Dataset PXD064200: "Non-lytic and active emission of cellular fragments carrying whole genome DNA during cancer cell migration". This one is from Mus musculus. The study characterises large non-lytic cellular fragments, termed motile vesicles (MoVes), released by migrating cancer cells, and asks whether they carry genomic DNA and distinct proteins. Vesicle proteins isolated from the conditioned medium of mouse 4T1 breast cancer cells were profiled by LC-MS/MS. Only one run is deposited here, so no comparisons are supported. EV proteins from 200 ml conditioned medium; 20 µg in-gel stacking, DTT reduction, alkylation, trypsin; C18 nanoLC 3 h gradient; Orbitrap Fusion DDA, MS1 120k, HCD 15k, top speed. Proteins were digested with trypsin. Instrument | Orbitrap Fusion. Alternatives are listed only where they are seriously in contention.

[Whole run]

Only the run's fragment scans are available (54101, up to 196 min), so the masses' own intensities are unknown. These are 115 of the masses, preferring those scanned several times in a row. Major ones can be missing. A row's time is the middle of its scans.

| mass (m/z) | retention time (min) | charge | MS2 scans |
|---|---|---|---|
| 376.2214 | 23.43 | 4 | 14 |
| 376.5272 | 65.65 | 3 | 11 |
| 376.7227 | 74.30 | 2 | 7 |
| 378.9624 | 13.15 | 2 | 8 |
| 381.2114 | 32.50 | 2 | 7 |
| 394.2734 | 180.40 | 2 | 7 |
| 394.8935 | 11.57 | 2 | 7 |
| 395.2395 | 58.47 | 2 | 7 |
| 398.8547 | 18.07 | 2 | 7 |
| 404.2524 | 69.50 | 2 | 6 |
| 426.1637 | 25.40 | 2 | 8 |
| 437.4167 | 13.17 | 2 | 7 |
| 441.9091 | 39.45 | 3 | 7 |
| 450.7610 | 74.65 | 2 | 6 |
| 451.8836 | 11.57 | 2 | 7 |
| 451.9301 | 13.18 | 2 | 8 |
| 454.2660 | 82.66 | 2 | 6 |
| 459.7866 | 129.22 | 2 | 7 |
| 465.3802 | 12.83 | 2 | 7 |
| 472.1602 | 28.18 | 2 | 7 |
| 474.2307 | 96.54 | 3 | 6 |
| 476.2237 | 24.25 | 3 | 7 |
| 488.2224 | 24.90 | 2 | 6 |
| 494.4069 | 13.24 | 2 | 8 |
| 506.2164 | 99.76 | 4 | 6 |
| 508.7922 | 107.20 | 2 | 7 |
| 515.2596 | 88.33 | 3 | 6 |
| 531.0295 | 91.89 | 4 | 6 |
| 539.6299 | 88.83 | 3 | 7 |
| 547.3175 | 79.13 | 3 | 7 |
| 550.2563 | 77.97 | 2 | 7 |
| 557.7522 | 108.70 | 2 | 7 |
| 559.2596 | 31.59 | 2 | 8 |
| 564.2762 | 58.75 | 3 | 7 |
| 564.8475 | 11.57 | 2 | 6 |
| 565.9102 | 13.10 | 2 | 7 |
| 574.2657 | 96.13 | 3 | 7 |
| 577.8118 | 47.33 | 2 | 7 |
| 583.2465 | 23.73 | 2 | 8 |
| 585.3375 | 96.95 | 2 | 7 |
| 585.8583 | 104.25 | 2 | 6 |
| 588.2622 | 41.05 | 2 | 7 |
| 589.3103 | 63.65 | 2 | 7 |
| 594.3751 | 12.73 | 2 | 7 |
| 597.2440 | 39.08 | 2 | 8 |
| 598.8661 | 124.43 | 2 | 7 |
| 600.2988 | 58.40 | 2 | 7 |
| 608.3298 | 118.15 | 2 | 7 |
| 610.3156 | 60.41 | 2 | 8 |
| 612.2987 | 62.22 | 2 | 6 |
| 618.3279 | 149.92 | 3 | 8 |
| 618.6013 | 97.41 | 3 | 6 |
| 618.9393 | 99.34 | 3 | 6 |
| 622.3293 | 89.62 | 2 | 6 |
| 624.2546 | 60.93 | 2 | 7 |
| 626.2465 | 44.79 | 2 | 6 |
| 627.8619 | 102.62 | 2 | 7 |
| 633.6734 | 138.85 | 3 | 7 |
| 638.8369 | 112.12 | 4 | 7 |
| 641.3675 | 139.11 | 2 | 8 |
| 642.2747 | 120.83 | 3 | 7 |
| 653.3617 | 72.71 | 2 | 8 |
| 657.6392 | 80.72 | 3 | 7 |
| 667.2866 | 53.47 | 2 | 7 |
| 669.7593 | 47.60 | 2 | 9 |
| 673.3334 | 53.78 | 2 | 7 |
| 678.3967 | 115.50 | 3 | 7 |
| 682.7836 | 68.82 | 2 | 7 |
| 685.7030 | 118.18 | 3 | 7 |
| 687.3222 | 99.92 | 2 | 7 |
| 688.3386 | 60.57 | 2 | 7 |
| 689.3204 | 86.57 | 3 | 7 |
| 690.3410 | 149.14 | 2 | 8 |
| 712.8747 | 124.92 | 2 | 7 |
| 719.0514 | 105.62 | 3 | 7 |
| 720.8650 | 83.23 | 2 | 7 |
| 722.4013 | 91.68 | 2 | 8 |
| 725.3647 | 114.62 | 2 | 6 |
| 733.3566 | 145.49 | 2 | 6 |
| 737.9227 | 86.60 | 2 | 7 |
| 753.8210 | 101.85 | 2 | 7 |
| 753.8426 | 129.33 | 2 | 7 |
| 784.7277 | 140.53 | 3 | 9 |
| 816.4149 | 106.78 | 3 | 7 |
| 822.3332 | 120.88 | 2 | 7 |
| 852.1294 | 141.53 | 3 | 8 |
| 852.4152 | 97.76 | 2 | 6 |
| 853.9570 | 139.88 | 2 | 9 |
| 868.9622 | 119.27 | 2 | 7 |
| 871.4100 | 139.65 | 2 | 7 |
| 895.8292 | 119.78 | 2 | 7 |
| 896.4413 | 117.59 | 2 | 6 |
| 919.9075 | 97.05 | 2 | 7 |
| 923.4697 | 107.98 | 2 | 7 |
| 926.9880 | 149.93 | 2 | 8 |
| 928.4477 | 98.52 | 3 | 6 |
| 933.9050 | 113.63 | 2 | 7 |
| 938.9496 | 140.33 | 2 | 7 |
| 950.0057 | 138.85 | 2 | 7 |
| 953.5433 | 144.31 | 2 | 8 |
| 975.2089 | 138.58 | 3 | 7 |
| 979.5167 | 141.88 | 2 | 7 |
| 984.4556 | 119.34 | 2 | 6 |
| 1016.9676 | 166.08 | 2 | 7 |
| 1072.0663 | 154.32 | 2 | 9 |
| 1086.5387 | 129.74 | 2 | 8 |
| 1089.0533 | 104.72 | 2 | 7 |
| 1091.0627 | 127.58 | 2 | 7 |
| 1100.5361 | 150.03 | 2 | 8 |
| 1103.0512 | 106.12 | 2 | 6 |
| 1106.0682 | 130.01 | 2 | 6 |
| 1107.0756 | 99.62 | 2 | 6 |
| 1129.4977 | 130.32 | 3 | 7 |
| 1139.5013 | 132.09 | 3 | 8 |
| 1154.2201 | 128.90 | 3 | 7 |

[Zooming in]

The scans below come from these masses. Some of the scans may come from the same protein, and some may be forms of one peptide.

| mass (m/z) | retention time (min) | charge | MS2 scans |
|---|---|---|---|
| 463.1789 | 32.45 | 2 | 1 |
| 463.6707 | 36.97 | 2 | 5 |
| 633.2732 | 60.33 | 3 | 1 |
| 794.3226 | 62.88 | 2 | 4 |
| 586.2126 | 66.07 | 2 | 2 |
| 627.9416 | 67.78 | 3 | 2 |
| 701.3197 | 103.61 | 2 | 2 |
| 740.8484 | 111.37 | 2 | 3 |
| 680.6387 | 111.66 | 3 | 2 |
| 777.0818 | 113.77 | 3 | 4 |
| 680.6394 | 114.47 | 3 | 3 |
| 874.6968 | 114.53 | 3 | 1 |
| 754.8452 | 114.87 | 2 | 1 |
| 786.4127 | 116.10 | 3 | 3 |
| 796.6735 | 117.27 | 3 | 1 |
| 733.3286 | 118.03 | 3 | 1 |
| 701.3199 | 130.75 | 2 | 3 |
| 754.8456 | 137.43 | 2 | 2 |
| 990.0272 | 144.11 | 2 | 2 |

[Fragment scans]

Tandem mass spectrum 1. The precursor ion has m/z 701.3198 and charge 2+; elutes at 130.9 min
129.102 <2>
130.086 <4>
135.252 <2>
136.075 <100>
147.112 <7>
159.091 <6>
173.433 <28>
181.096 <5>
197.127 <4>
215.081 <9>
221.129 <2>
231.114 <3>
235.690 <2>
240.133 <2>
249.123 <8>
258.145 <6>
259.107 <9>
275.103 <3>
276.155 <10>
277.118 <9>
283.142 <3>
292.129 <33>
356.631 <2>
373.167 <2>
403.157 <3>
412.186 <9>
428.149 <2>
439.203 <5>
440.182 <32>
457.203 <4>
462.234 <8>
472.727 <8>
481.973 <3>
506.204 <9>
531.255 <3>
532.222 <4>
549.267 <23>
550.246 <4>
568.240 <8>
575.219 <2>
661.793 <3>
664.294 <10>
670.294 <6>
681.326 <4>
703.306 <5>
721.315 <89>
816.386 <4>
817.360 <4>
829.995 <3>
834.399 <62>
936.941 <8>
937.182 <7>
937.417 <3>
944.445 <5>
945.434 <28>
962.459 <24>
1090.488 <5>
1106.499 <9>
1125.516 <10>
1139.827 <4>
Match: [Formyl]-TFYQIGDSWEK (prob. 85%)
Interpreted peaks:
* 129.102 = y1-H2O
* 130.086 = y1-NH3
* 136.075 = imm(Y)
* 147.112 = y1
* 159.091 = imm(W)
* 249.123 = a2
* 258.145 = y2-H2O
* 259.107 = b2-H2O
* 276.155 = y2
* 277.118 = b2
* 292.129 = int. YQ
* 412.186 = a3
* 440.182 = b3
* 462.234 = y3
* 472.727 = y8-H2O++
* 531.255 = y4-H2O
* 549.267 = y4
* 568.240 = b4
* 664.294 = y5
* 681.326 = b5
* 703.306 = y6-H2O
* 721.315 = y6
* 816.386 = y7-H2O
* 834.399 = y7
* 944.445 = y8-H2O
* 945.434 = y8-NH3
* 962.459 = y8
* 1125.516 = y9

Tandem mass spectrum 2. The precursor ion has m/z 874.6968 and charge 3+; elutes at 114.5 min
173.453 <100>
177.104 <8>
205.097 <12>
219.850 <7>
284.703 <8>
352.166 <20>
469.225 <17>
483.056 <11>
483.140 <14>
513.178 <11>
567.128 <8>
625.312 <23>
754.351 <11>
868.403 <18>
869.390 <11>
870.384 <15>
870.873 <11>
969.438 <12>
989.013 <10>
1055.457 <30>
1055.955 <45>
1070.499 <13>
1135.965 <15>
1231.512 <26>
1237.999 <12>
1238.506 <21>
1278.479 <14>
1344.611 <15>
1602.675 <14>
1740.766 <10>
Match: FGFC[Carboxymethyl]PMAAHEEIC[Carboxymethyl]TTNEGVMYR (prob. 99%)
Interpreted peaks:
* 177.104 = a2
* 205.097 = b2
* 352.166 = b3
* 469.225 = y3
* 513.178 = b4
* 625.312 = y5
* 754.351 = y6
* 868.403 = y7
* 870.384 = y14++
* 969.438 = y8
* 1055.457 = y18++
* 1055.955 = y18++ 13C
* 1070.499 = y9
* 1135.965 = y19++
* 1231.512 = y10
* 1237.999 = y21++
* 1238.506 = y21++ 13C
* 1278.479 = b11
* 1344.611 = y11
* 1602.675 = y13

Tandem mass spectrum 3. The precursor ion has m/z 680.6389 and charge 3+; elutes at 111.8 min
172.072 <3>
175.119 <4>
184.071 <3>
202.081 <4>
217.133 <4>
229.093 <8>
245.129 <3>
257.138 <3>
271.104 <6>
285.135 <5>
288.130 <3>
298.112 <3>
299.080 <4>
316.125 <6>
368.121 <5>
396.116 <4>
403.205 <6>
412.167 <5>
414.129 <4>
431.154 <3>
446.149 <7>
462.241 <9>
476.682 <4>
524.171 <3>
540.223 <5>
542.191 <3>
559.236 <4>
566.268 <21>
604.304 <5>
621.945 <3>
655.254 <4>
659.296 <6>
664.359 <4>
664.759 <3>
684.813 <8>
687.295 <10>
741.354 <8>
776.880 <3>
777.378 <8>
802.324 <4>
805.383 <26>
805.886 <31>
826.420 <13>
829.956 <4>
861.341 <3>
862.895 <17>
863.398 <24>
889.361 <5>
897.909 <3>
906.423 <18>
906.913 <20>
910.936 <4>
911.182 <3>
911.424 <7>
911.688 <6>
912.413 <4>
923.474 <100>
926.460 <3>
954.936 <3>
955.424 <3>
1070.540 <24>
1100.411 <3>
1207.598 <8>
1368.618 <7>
Match: GGNSN[Deamidated]GALC[Carboxymethyl]HFPFLYNNR (prob. 99%)
Interpreted peaks:
* 172.072 = int. GN
* 175.119 = y1
* 184.071 = int. NS-H2O
* 202.081 = int. NS
* 217.133 = int. FP-CO
* 229.093 = b3
* 245.129 = int. FP
* 257.138 = int. HF-CO
* 285.135 = int. HF
* 288.130 = a4
* 298.112 = b4-H2O
* 299.080 = int. C[Carboxymethyl]H
* 316.125 = b4
* 403.205 = y3
* 412.167 = int. LC[Carboxymethyl]H
* 414.129 = b5-NH3
* 431.154 = b5
* 446.149 = int. C[Carboxymethyl]HF
* 462.241 = y7++
* 476.682 = b10-H2O++
* 559.236 = int. LC[Carboxymethyl]HF
* 566.268 = y4
* 604.304 = y9++
* 684.813 = y10++
* 741.354 = y11++
* 805.383 = y13++
* 805.886 = y13++ 13C
* 826.420 = y6
* 862.895 = y14++
* 863.398 = y14++ 13C
* 923.474 = y7
* 1070.540 = y8
* 1100.411 = b11-NH3
* 1207.598 = y9
* 1368.618 = y10

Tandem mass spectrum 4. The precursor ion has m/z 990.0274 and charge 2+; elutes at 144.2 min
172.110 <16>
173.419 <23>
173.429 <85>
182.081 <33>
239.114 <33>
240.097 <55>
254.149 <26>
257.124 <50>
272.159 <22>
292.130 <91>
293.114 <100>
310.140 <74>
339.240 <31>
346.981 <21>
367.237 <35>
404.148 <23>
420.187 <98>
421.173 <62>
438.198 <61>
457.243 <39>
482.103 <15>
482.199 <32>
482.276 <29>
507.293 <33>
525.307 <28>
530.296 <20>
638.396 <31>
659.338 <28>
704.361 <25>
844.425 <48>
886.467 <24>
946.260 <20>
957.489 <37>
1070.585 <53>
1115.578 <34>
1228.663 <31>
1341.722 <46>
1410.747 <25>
Match: GLTPGVIYEGQLISIQQY (prob. 99%)
Interpreted peaks:
* 182.081 = y1
* 254.149 = b3-H2O
* 272.159 = b3
* 292.130 = y2-H2O
* 293.114 = y2-NH3
* 310.140 = y2
* 367.237 = int. PGVI
* 420.187 = y3-H2O
* 421.173 = y3-NH3
* 438.198 = y3
* 457.243 = int. SIQQ
* 507.293 = b6-H2O
* 525.307 = b6
* 530.296 = int. PGVIY
* 638.396 = b7
* 659.338 = int. PGVIYE
* 1115.578 = b11
* 1228.663 = b12
* 1341.722 = b13
* 1410.747 = b14-H2O

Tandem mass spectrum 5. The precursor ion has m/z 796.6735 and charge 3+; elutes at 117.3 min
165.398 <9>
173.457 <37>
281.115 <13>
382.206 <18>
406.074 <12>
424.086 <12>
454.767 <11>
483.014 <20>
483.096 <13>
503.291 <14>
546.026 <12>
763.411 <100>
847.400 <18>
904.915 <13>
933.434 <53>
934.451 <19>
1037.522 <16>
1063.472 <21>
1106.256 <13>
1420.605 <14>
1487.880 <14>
Match: C[Carboxymethyl]TC[Carboxymethyl]VGN[Deamidated]GRGEWAC[Carboxymethyl]IPYSQLR (prob. 90%)
Interpreted peaks:
* 382.206 = y6++
* 406.074 = b3-H2O
* 424.086 = b3
* 503.291 = y4
* 763.411 = y6
* 847.400 = y14++
* 904.915 = y15++
* 933.434 = y16++
* 1037.522 = y8
* 1063.472 = y18++

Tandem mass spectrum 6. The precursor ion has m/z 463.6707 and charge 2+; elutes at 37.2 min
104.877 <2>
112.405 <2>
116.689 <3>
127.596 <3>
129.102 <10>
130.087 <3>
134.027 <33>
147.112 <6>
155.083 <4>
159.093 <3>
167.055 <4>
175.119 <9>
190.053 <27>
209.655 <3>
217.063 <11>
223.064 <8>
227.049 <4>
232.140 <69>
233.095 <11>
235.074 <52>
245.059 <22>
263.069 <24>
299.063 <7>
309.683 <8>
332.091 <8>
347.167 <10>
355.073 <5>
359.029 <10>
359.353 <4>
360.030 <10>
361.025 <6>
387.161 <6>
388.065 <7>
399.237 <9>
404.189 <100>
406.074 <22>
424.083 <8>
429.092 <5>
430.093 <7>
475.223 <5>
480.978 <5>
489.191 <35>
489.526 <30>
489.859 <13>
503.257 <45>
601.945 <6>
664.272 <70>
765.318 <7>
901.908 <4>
Match: C[Carboxymethyl]TC[Carboxymethyl]VGN[Deamidated]GR (prob. 99%)
Interpreted peaks:
* 134.027 = a1
* 175.119 = y1
* 232.140 = y2
* 235.074 = a2
* 245.059 = b2-H2O
* 263.069 = b2
* 347.167 = y3
* 387.161 = y4-NH3
* 404.189 = y4
* 406.074 = b3-H2O
* 424.083 = b3
* 503.257 = y5
* 664.272 = y6
* 765.318 = y7

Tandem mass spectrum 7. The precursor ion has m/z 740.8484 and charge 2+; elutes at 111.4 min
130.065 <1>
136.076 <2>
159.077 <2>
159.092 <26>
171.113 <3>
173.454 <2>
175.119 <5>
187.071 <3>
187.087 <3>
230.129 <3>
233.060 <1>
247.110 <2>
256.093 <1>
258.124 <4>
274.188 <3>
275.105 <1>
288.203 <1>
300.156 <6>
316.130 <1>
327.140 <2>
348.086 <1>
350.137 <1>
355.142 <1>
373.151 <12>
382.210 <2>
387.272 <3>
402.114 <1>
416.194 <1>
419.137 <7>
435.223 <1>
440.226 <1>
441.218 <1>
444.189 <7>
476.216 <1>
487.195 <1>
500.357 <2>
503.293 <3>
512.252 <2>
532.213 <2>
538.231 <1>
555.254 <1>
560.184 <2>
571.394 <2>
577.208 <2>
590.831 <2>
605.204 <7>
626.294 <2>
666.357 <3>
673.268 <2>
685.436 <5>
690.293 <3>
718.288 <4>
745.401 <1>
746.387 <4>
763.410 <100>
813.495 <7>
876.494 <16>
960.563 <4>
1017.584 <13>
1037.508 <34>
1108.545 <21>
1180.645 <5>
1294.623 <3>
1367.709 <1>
Against scan 5, this peptide measures about 907.32 Da lighter. Shared peaks include that scan's y4, y6, y6++ and y8.
Match: GEWAC[Carboxymethyl]IPYSQLR (prob. 99%)
Interpreted peaks:
* 136.076 = imm(Y)
* 159.077 = a2
* 159.092 = imm(W)
* 175.119 = y1
* 187.071 = b2
* 230.129 = int. WA-CO
* 233.060 = int. AC[Carboxymethyl]
* 247.110 = int. C[Carboxymethyl]I-CO
* 258.124 = int. WA
* 275.105 = int. C[Carboxymethyl]I
* 288.203 = y2
* 316.130 = int. EW
* 355.142 = b3-H2O
* 373.151 = b3
* 382.210 = y6++
* 416.194 = a4
* 419.137 = int. WAC[Carboxymethyl]
* 444.189 = b4
* 476.216 = int. PYSQ
* 503.293 = y4
* 577.208 = a5
* 605.204 = b5
* 666.357 = y5
* 690.293 = a6
* 718.288 = b6
* 745.401 = y6-H2O
* 746.387 = y6-NH3
* 763.410 = y6
* 876.494 = y7
* 1037.508 = y8
* 1108.545 = y9
* 1294.623 = y10
Further peaks fit a co-eluting peptide: LGEYGFQNAILVR [z=2] - b2 171.113, y2 274.188, b3 300.156, y3 387.272, y4 500.357, y5 571.394, y6 685.436, y7 813.495, y8 960.563, y9 1017.584, y10 1180.645

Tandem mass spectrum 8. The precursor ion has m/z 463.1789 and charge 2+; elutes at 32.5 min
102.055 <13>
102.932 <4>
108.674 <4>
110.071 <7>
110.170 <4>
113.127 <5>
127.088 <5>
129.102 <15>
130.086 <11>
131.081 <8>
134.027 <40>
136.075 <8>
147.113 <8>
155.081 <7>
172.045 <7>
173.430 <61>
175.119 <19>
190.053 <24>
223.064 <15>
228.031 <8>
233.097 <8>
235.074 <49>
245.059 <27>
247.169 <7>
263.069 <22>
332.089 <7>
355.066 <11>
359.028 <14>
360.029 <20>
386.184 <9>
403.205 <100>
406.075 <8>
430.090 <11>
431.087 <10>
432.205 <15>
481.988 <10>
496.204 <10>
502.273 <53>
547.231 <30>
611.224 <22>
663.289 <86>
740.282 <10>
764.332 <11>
Relative to scan 6, the neutral mass is about 0.98 Da lighter. Recurring here: scan 6's b2 and y1. Moved by the same mass: that scan's y4 to 403.205, y5 to 502.273, y6 to 663.289, y7 to 764.332.
Match: C[Carboxymethyl]TC[Carboxymethyl]VGNGR (prob. 99%)
Interpreted peaks:
* 134.027 = a1
* 175.119 = y1
* 235.074 = a2
* 245.059 = b2-H2O
* 263.069 = b2
* 403.205 = y4
* 406.075 = b3-H2O
* 502.273 = y5
* 663.289 = y6
* 764.332 = y7

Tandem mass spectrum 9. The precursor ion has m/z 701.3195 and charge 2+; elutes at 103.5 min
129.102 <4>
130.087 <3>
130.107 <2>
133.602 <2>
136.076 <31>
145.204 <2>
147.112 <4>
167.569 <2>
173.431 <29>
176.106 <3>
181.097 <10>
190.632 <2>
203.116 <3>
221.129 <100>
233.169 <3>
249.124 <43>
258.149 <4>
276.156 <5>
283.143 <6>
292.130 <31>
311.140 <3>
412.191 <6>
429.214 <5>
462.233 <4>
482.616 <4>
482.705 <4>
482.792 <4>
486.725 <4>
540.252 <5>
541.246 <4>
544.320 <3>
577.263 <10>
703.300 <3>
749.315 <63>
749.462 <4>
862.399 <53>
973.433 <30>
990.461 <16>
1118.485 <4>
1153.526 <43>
Same precursor as scan 1, but 27 min earlier. A modification may sit on another residue here, which would move the fragments between the two sites. Recurring here: scan 1's y1, y2 and y3.
Match: TFYQIGDS[Formyl]WEK (prob. 90%)
Interpreted peaks:
* 129.102 = y1-H2O
* 130.087 = y1-NH3
* 136.076 = imm(Y)
* 147.112 = y1
* 221.129 = a2
* 249.124 = b2
* 258.149 = y2-H2O
* 276.156 = y2
* 283.143 = int. FY-CO
* 292.130 = int. YQ
* 311.140 = int. FY
* 412.191 = b3
* 462.233 = y3
* 486.725 = y8-H2O++
* 540.252 = b4
* 577.263 = y4
* 749.315 = y6
* 862.399 = y7
* 973.433 = y8-NH3
* 990.461 = y8
* 1153.526 = y9

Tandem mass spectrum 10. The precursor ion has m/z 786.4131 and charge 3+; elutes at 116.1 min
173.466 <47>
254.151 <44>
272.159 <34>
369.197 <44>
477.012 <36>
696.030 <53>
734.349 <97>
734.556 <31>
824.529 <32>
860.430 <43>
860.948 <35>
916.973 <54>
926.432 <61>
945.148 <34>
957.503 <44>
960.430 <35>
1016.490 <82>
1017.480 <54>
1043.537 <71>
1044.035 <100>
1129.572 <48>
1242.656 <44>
Match: GLTPGVIYEGQLIS[Formyl]IQQYGHR (prob. 35%)
Interpreted peaks:
* 254.151 = b3-H2O
* 272.159 = b3
* 369.197 = y3
* 696.030 = y18+++
* 860.430 = y14++
* 916.973 = y15++
* 957.503 = y16-H2O++
* 1016.490 = y8
* 1043.537 = y18++
* 1044.035 = y18++ 13C
* 1129.572 = y9
* 1242.656 = y10

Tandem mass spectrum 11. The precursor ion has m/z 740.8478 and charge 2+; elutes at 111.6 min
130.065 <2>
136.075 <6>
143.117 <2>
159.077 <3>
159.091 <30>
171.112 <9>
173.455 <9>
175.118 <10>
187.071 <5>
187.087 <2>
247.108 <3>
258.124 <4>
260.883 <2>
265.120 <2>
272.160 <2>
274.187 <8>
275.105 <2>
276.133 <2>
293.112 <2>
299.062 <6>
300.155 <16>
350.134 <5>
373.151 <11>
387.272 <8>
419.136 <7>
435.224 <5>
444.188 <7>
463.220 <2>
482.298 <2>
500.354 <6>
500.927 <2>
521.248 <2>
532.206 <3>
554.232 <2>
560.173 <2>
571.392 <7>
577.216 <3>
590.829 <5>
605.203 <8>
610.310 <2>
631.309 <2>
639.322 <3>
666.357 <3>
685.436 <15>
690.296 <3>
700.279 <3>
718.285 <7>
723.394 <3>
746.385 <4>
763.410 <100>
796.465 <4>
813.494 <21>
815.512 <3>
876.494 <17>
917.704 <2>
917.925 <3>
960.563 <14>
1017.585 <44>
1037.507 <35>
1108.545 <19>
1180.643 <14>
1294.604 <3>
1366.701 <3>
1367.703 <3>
The same precursor as scan 7 and at about the same time. Recurring here: scan 7's b5, b6, y1, y5, y6, y7, y8 and y9.
Match: GEWAC[Carboxymethyl]IPYSQLR (prob. 99%)
Interpreted peaks:
* 136.075 = imm(Y)
* 159.077 = a2
* 159.091 = imm(W)
* 175.118 = y1
* 187.071 = b2
* 258.124 = int. WA
* 275.105 = int. C[Carboxymethyl]I
* 373.151 = b3
* 419.136 = int. WAC[Carboxymethyl]
* 444.188 = b4
* 605.203 = b5
* 666.357 = y5
* 690.296 = a6
* 700.279 = b6-H2O
* 718.285 = b6
* 746.385 = y6-NH3
* 763.410 = y6
* 876.494 = y7
* 1037.507 = y8
* 1108.545 = y9
Further peaks fit a co-eluting peptide: LGEYGFQNAILVR [z=2] - b2 171.112, y2 274.187, b3 300.155, y3 387.272, b4 463.220, y4 500.354, y5 571.392, y6 685.436, y7 813.494, y8 960.563, y9 1017.585, y10 1180.643

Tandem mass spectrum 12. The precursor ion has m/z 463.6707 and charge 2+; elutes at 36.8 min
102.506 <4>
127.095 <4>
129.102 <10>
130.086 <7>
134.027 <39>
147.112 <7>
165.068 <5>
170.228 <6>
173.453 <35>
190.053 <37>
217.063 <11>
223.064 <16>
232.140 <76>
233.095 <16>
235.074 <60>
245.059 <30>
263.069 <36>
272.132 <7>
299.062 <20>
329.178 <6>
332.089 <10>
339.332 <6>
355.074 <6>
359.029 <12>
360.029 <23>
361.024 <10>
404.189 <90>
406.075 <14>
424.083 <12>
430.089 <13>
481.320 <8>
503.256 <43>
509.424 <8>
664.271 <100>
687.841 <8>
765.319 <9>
The same precursor as scan 6 and at about the same time. Recurring here: scan 6's b2, b3, y2, y4, y5, y6 and y7.
Match: C[Carboxymethyl]TC[Carboxymethyl]VGN[Deamidated]GR (prob. 99%)
Interpreted peaks:
* 134.027 = a1
* 232.140 = y2
* 235.074 = a2
* 245.059 = b2-H2O
* 263.069 = b2
* 404.189 = y4
* 406.075 = b3-H2O
* 424.083 = b3
* 503.256 = y5
* 664.271 = y6
* 765.319 = y7

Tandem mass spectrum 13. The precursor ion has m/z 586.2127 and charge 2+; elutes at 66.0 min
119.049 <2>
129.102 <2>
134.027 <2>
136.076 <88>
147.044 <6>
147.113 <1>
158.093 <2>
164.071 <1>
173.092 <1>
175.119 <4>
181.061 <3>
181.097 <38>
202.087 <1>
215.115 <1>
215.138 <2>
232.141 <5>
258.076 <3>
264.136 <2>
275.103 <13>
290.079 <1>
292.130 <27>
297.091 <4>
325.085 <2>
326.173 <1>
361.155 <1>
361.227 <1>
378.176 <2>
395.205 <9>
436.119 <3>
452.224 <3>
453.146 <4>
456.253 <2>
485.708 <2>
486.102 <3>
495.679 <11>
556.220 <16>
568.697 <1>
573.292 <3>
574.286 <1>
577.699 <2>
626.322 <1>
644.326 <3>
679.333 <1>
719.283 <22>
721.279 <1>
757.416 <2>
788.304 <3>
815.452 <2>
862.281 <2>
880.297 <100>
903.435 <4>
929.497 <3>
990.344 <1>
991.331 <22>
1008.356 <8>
Match: YQC[Carboxymethyl]YC[Carboxymethyl]YGR (prob. 99%)
Interpreted peaks:
* 136.076 = imm(Y)
* 158.093 = y1-NH3
* 175.119 = y1
* 215.115 = y2-NH3
* 232.141 = y2
* 264.136 = a2
* 275.103 = b2-NH3
* 290.079 = int. QC[Carboxymethyl]
* 292.130 = b2
* 297.091 = int. C[Carboxymethyl]Y-CO
* 325.085 = int. C[Carboxymethyl]Y
* 378.176 = y3-NH3
* 395.205 = y3
* 436.119 = b3-NH3
* 453.146 = b3
* 486.102 = int. C[Carboxymethyl]YC[Carboxymethyl]
* 556.220 = y4
* 577.699 = p-NH3++
* 719.283 = y5
* 880.297 = y6
* 991.331 = y7-NH3
* 1008.356 = y7

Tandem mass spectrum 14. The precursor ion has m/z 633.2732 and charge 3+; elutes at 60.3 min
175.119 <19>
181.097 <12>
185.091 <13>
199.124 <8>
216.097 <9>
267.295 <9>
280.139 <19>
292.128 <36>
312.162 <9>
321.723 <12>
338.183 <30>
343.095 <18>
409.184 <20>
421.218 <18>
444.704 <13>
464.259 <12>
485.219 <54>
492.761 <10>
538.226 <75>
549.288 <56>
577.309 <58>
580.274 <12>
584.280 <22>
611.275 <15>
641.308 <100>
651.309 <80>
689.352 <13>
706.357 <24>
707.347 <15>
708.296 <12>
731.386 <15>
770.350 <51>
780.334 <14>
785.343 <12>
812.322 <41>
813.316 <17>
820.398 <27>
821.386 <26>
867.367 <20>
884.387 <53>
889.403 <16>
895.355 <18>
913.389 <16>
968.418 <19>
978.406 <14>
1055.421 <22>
Match: AAHEEIC[Carboxymethyl]TTNEGVM[Oxidation]YR (prob. 99%)
Interpreted peaks:
* 175.119 = y1
* 216.097 = int. TN
* 280.139 = b3
* 338.183 = y2
* 409.184 = b4
* 421.218 = y3-CH4SO
* 485.219 = y3
* 538.226 = b5
* 577.309 = y5-CH4SO
* 584.280 = y4
* 641.308 = y5
* 651.309 = b6
* 706.357 = y6-CH4SO
* 770.350 = y6
* 812.322 = b7
* 820.398 = y7-CH4SO
* 867.367 = y7-NH3
* 884.387 = y7
* 895.355 = b8-H2O
* 968.418 = y8-NH3

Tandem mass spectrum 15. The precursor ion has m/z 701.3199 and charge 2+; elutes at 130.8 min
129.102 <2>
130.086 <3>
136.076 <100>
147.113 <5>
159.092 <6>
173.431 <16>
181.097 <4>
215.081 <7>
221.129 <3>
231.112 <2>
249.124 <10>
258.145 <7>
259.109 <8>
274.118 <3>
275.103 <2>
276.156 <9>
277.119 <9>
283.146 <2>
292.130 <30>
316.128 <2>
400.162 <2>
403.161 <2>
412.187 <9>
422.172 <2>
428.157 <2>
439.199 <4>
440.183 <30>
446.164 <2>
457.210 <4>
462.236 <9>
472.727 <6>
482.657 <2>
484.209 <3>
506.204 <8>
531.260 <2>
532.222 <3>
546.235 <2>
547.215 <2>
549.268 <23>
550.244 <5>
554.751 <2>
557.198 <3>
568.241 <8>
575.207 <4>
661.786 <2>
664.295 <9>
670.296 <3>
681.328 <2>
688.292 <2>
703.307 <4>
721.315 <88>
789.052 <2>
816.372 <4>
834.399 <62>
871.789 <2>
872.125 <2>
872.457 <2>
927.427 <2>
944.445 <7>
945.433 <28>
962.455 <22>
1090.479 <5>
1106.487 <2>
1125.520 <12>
The same precursor as scan 1 and at about the same time. The peaks in common include scan 1's y2, y3, y4, y5, y6, y7, y8 and y9.
Match: [Formyl]-TFYQIGDSWEK (prob. 85%)
Interpreted peaks:
* 129.102 = y1-H2O
* 130.086 = y1-NH3
* 136.076 = imm(Y)
* 147.113 = y1
* 159.092 = imm(W)
* 249.124 = a2
* 258.145 = y2-H2O
* 259.109 = b2-H2O
* 274.118 = int. SW
* 276.156 = y2
* 277.119 = b2
* 292.130 = int. YQ
* 316.128 = int. WE
* 403.161 = int. SWE
* 412.187 = a3
* 422.172 = b3-H2O
* 439.199 = int. FYQ
* 440.183 = b3
* 446.164 = int. GDSW
* 462.236 = y3
* 472.727 = y8-H2O++
* 531.260 = y4-H2O
* 549.268 = y4
* 554.751 = y9-NH3++
* 568.241 = b4
* 664.295 = y5
* 681.328 = b5
* 703.307 = y6-H2O
* 721.315 = y6
* 834.399 = y7
* 944.445 = y8-H2O
* 945.433 = y8-NH3
* 962.455 = y8
* 1125.520 = y9

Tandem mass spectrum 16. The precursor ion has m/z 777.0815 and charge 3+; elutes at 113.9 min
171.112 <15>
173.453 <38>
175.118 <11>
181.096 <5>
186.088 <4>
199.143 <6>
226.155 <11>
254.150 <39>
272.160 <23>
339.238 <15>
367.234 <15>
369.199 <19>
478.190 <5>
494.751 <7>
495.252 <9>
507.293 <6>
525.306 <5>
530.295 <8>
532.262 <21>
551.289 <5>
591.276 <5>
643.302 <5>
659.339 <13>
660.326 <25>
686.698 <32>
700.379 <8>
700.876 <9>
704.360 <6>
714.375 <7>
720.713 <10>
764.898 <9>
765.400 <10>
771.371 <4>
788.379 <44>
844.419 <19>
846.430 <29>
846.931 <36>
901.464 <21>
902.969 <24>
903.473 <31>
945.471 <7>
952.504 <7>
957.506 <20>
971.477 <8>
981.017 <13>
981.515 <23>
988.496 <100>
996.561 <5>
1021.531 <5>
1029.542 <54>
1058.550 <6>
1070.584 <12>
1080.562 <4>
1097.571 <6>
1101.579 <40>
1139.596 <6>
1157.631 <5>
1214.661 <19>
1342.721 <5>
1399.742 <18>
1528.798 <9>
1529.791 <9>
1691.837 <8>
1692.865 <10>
Against scan 4, this peptide measures about 350.18 Da heavier. Shared peaks include that scan's b3 and b6. Shifted by that mass: scan 4's y1 to 532.262 (y4 here), y2 to 660.326 (y5 here), y3 to 788.379 (y6 here).
Match: GLTPGVIYEGQLISIQQYGHR (prob. 99%)
Interpreted peaks:
* 171.112 = b2
* 175.118 = y1
* 186.088 = int. GQ
* 254.150 = b3-H2O
* 272.160 = b3
* 367.234 = int. PGVI
* 369.199 = y3
* 478.190 = int. YEGQ
* 494.751 = y8++
* 507.293 = b6-H2O
* 525.306 = b6
* 530.295 = int. PGVIY
* 532.262 = y4
* 551.289 = y9++
* 659.339 = int. PGVIYE
* 660.326 = y5
* 686.698 = y18+++
* 700.379 = y12++
* 700.876 = y12++ 13C
* 764.898 = y13++
* 765.400 = y13++ 13C
* 788.379 = y6
* 846.430 = y14++
* 846.931 = y14++ 13C
* 901.464 = y7
* 902.969 = y15++
* 903.473 = y15++ 13C
* 952.504 = y16++
* 971.477 = y8-NH3
* 981.017 = y17++
* 981.515 = y17++ 13C
* 988.496 = y8
* 1029.542 = y18++
* 1097.571 = b11-H2O
* 1101.579 = y9
* 1214.661 = y10
* 1342.721 = y11
* 1399.742 = y12
* 1528.798 = y13
* 1529.791 = y13 13C
* 1691.837 = y14

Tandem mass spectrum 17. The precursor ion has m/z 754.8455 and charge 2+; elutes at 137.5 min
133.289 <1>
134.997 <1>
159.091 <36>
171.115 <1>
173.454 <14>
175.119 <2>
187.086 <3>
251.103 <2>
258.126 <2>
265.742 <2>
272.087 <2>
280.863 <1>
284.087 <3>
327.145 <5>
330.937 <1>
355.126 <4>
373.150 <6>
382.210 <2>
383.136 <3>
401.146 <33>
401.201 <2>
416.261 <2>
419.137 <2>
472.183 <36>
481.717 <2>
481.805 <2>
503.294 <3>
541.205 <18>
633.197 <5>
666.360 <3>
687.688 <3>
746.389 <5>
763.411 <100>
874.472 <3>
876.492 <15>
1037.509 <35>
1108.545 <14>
Relative to scan 7, this peptide measures about 27.99 Da heavier. The peaks in common include scan 7's y1, y4, y5, y6, y6++, y7, y8 and y9. Shifted by that mass: that scan's b3 to 401.146, b4 to 472.183, b5 to 633.197.
Match: [Formyl]-GEWAC[Carboxymethyl]IPYSQLR (prob. 90%)
Interpreted peaks:
* 159.091 = imm(W)
* 175.119 = y1
* 251.103 = int. YS
* 258.126 = int. WA
* 373.150 = a3
* 382.210 = y6++
* 383.136 = b3-H2O
* 401.146 = b3
* 416.261 = y3
* 419.137 = int. WAC[Carboxymethyl]
* 472.183 = b4
* 503.294 = y4
* 633.197 = b5
* 666.360 = y5
* 746.389 = y6-NH3
* 763.411 = y6
* 876.492 = y7
* 1037.509 = y8
* 1108.545 = y9

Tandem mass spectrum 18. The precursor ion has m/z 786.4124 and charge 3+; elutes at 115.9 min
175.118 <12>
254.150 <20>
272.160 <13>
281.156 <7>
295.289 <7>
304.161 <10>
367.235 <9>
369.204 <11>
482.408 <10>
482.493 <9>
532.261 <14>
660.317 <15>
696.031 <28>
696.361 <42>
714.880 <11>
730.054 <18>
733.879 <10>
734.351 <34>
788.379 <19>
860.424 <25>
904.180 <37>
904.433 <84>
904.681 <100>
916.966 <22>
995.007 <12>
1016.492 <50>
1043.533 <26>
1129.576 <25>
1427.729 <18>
Relative to scan 16, this peptide measures about 27.99 Da heavier. Shared peaks include that scan's b3, y1, y3, y4, y5 and y6. Shifted by that mass, divided by the ion's charge: that scan's y8 to 1016.492, y9 to 1129.576, y12 to 1427.729, y14++ to 860.424, y15++ to 916.966.
Match: GLTPGVIYEGQLIS[Formyl]IQQYGHR (prob. 85%)
Interpreted peaks:
* 175.118 = y1
* 254.150 = b3-H2O
* 272.160 = b3
* 367.235 = int. PGVI
* 369.204 = y3
* 532.261 = y4
* 660.317 = y5
* 696.031 = y18+++
* 696.361 = y18+++ 13C
* 788.379 = y6
* 860.424 = y14++
* 916.966 = y15++
* 995.007 = y17++
* 1016.492 = y8
* 1043.533 = y18++
* 1129.576 = y9
* 1427.729 = y12

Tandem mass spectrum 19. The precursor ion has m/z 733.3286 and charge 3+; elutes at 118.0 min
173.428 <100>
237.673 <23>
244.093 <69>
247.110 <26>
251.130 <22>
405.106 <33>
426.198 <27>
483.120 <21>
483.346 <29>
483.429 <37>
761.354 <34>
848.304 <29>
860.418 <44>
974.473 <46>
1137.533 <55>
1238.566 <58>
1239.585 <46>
Match: DQC[Carboxymethyl]IVDDITYNVNDTFHK (prob. 90%)
Interpreted peaks:
* 244.093 = b2
* 405.106 = b3
* 761.354 = y6
* 860.418 = y7
* 974.473 = y8
* 1137.533 = y9
* 1238.566 = y10

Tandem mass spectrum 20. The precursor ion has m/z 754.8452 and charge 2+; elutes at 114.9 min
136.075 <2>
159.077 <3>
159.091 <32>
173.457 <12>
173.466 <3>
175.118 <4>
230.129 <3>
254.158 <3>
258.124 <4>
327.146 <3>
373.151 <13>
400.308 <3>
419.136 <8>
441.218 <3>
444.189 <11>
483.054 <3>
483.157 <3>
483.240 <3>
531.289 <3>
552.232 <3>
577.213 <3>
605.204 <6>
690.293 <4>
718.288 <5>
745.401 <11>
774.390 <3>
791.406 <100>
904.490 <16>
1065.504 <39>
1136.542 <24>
Against scan 7, the neutral mass is about 27.99 Da heavier. Shared peaks include scan 7's b3, b4, b5, b6 and y1. Shifted by that mass: that scan's y4 to 531.289, y6 to 791.406, y7 to 904.490, y8 to 1065.504, y9 to 1136.542.
Match: GEWAC[Carboxymethyl]IPYS[Formyl]QLR (prob. 85%)
Interpreted peaks:
* 136.075 = imm(Y)
* 159.077 = a2
* 159.091 = imm(W)
* 175.118 = y1
* 230.129 = int. WA-CO
* 258.124 = int. WA
* 373.151 = b3
* 419.136 = int. WAC[Carboxymethyl]
* 444.189 = b4
* 531.289 = y4
* 605.204 = b5
* 690.293 = a6
* 718.288 = b6
* 791.406 = y6
* 904.490 = y7
* 1065.504 = y8
* 1136.542 = y9

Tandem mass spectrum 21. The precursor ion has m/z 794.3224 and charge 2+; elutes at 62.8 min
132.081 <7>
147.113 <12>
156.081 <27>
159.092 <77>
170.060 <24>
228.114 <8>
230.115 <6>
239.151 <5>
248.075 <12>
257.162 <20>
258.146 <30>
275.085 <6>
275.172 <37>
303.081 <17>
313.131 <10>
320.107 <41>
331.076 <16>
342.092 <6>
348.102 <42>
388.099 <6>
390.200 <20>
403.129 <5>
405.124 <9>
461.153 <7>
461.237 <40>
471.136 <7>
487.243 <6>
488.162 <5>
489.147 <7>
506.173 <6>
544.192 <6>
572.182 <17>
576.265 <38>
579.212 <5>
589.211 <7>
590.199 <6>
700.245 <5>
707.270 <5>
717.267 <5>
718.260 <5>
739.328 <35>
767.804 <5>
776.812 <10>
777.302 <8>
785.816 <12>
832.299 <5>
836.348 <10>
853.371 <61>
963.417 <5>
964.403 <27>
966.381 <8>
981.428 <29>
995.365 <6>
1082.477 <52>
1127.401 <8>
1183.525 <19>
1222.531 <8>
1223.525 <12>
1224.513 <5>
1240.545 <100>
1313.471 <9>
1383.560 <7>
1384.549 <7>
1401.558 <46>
Match: WC[Carboxymethyl]GTTQNYDADQK (prob. 99%)
Interpreted peaks:
* 147.113 = y1
* 159.092 = imm(W)
* 230.115 = int. TQ
* 257.162 = y2-H2O
* 258.146 = y2-NH3
* 275.172 = y2
* 320.107 = a2
* 348.102 = b2
* 390.200 = y3
* 405.124 = b3
* 461.237 = y4
* 488.162 = b4-H2O
* 506.173 = b4
* 576.265 = y5
* 589.211 = b5-H2O
* 717.267 = b6-H2O
* 739.328 = y6
* 785.816 = p-NH3++
* 832.299 = b7-NH3
* 836.348 = y7-NH3
* 853.371 = y7
* 963.417 = y8-H2O
* 964.403 = y8-NH3
* 981.428 = y8
* 995.365 = b8-NH3
* 1082.477 = y9
* 1183.525 = y10
* 1222.531 = y11-H2O
* 1223.525 = y11-NH3
* 1240.545 = y11
* 1313.471 = b11
* 1383.560 = y12-H2O
* 1401.558 = y12

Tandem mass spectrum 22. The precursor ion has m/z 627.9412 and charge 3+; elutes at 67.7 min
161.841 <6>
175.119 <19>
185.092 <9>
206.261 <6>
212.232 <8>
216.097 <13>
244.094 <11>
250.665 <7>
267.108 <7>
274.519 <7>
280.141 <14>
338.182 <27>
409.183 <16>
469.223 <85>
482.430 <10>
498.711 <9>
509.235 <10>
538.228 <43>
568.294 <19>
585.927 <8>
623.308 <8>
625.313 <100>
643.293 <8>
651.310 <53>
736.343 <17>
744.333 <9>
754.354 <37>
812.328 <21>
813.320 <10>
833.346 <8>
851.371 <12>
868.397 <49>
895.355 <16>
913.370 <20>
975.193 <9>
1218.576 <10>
Compared with scan 14, this peptide measures about 16.00 Da lighter. Shared peaks include that scan's b3, b4, b5, b6, b7, y1 and y2. Moved by the same mass: that scan's y3 to 469.223, y4 to 568.294, y5 to 625.313, y6 to 754.354, y7 to 868.397.
Match: AAHEEIC[Carboxymethyl]TTNEGVMYR (prob. 99%)
Interpreted peaks:
* 175.119 = y1
* 216.097 = int. TN
* 244.094 = int. NE
* 267.108 = int. HE
* 280.141 = b3
* 338.182 = y2
* 409.183 = b4
* 469.223 = y3
* 498.711 = b9-H2O++
* 509.235 = int. HEEI
* 538.228 = b5
* 568.294 = y4
* 625.313 = y5
* 651.310 = b6
* 736.343 = y6-H2O
* 754.354 = y6
* 812.328 = b7
* 851.371 = y7-NH3
* 868.397 = y7
* 895.355 = b8-H2O
* 913.370 = b8

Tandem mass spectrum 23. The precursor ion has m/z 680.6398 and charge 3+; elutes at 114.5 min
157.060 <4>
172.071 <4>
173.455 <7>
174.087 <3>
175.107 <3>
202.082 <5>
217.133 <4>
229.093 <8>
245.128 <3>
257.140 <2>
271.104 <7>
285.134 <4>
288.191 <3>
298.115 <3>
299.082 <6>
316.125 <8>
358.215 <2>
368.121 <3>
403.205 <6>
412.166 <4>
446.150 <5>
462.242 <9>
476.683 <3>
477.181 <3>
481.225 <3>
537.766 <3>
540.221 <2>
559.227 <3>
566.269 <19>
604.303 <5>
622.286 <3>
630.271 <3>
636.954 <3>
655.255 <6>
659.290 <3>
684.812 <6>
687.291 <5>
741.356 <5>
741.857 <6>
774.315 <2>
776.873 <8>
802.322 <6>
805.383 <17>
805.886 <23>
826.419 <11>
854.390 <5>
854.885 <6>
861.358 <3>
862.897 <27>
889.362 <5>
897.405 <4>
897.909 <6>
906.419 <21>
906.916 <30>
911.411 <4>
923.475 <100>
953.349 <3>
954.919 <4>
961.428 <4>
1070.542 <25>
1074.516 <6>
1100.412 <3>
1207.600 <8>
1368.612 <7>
The same precursor as scan 3, but 3 min later. The peaks in common include that scan's y8, y9, y9++, y10, y10++, y11++, y13++ and y14++.
Match: GGNSN[Deamidated]GALC[Carboxymethyl]HFPFLYNNR (prob. 98%)
Interpreted peaks:
* 172.071 = int. GN
* 174.087 = int. NS-CO
* 202.082 = int. NS
* 217.133 = int. FP-CO
* 229.093 = b3
* 245.128 = int. FP
* 257.140 = int. HF-CO
* 285.134 = int. HF
* 298.115 = b4-H2O
* 299.082 = int. C[Carboxymethyl]H
* 316.125 = b4
* 358.215 = int. PFL
* 403.205 = y3
* 412.166 = int. LC[Carboxymethyl]H
* 446.150 = int. C[Carboxymethyl]HF
* 462.242 = y7++
* 476.683 = b10-H2O++
* 477.181 = b10-NH3++
* 559.227 = b11++
* 566.269 = y4
* 604.303 = y9++
* 684.812 = y10++
* 741.356 = y11++
* 741.857 = y11++ 13C
* 776.873 = y12++
* 805.383 = y13++
* 805.886 = y13++ 13C
* 826.419 = y6
* 854.390 = y14-NH3++
* 854.885 = y14-NH3++ 13C
* 862.897 = y14++
* 897.405 = y15-H2O++
* 897.909 = y15-NH3++
* 906.419 = y15++
* 906.916 = y15++ 13C
* 923.475 = y7
* 953.349 = b10-NH3
* 954.919 = y16-NH3++
* 1070.542 = y8
* 1100.412 = b11-NH3
* 1207.600 = y9
* 1368.612 = y10

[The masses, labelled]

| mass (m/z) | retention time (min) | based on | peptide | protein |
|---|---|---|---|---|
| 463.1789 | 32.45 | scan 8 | C[Carboxymethyl]TC[Carboxymethyl]VGNGR | Fn1 |
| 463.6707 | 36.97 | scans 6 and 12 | C[Carboxymethyl]TC[Carboxymethyl]VGN[Deamidated]GR | Fn1 |
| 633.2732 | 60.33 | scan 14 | AAHEEIC[Carboxymethyl]TTNEGVM[Oxidation]YR | Fn1 |
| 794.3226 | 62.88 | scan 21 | WC[Carboxymethyl]GTTQNYDADQK | Fn1 |
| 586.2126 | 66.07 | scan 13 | YQC[Carboxymethyl]YC[Carboxymethyl]YGR | Fn1 |
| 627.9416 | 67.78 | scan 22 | AAHEEIC[Carboxymethyl]TTNEGVMYR | Fn1 |
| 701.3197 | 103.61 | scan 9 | TFYQIGDS[Formyl]WEK | Fn1 |
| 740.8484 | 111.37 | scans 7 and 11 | GEWAC[Carboxymethyl]IPYSQLR | Fn1 |
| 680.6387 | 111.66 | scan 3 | GGNSN[Deamidated]GALC[Carboxymethyl]HFPFLYNNR | Fn1 |
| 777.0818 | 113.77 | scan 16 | GLTPGVIYEGQLISIQQYGHR | Fn1 |
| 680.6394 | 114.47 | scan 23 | GGNSN[Deamidated]GALC[Carboxymethyl]HFPFLYNNR | Fn1 |
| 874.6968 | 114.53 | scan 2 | FGFC[Carboxymethyl]PMAAHEEIC[Carboxymethyl]TTNEGVMYR | Fn1 |
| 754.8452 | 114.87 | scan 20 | GEWAC[Carboxymethyl]IPYS[Formyl]QLR | Fn1 |
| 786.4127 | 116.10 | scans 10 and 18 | GLTPGVIYEGQLIS[Formyl]IQQYGHR | Fn1 |
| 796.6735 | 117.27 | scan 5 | C[Carboxymethyl]TC[Carboxymethyl]VGN[Deamidated]GRGEWAC[Carboxymethyl]IPYSQLR | Fn1 |
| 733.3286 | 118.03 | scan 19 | DQC[Carboxymethyl]IVDDITYNVNDTFHK | Fn1 |
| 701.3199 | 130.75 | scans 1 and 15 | [Formyl]-TFYQIGDSWEK | Fn1 |
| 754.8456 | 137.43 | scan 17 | [Formyl]-GEWAC[Carboxymethyl]IPYSQLR | Fn1 |
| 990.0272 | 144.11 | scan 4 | GLTPGVIYEGQLISIQQY | Fn1 |

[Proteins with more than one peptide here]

- Scans 1, 2, 3, 4, 5, 6, 7, 8, 9, 11, 12, 13, 14, 15, 16, 17, 18, 19, 20, 21, 22 and 23: 12 peptides of Fibronectin (Fn1, P11276). These scans cover residues 412-429, 445-479, 496-533, 568-578, 585-592 and 670-690 of its 2477 residues. Scan 10 may belong here too.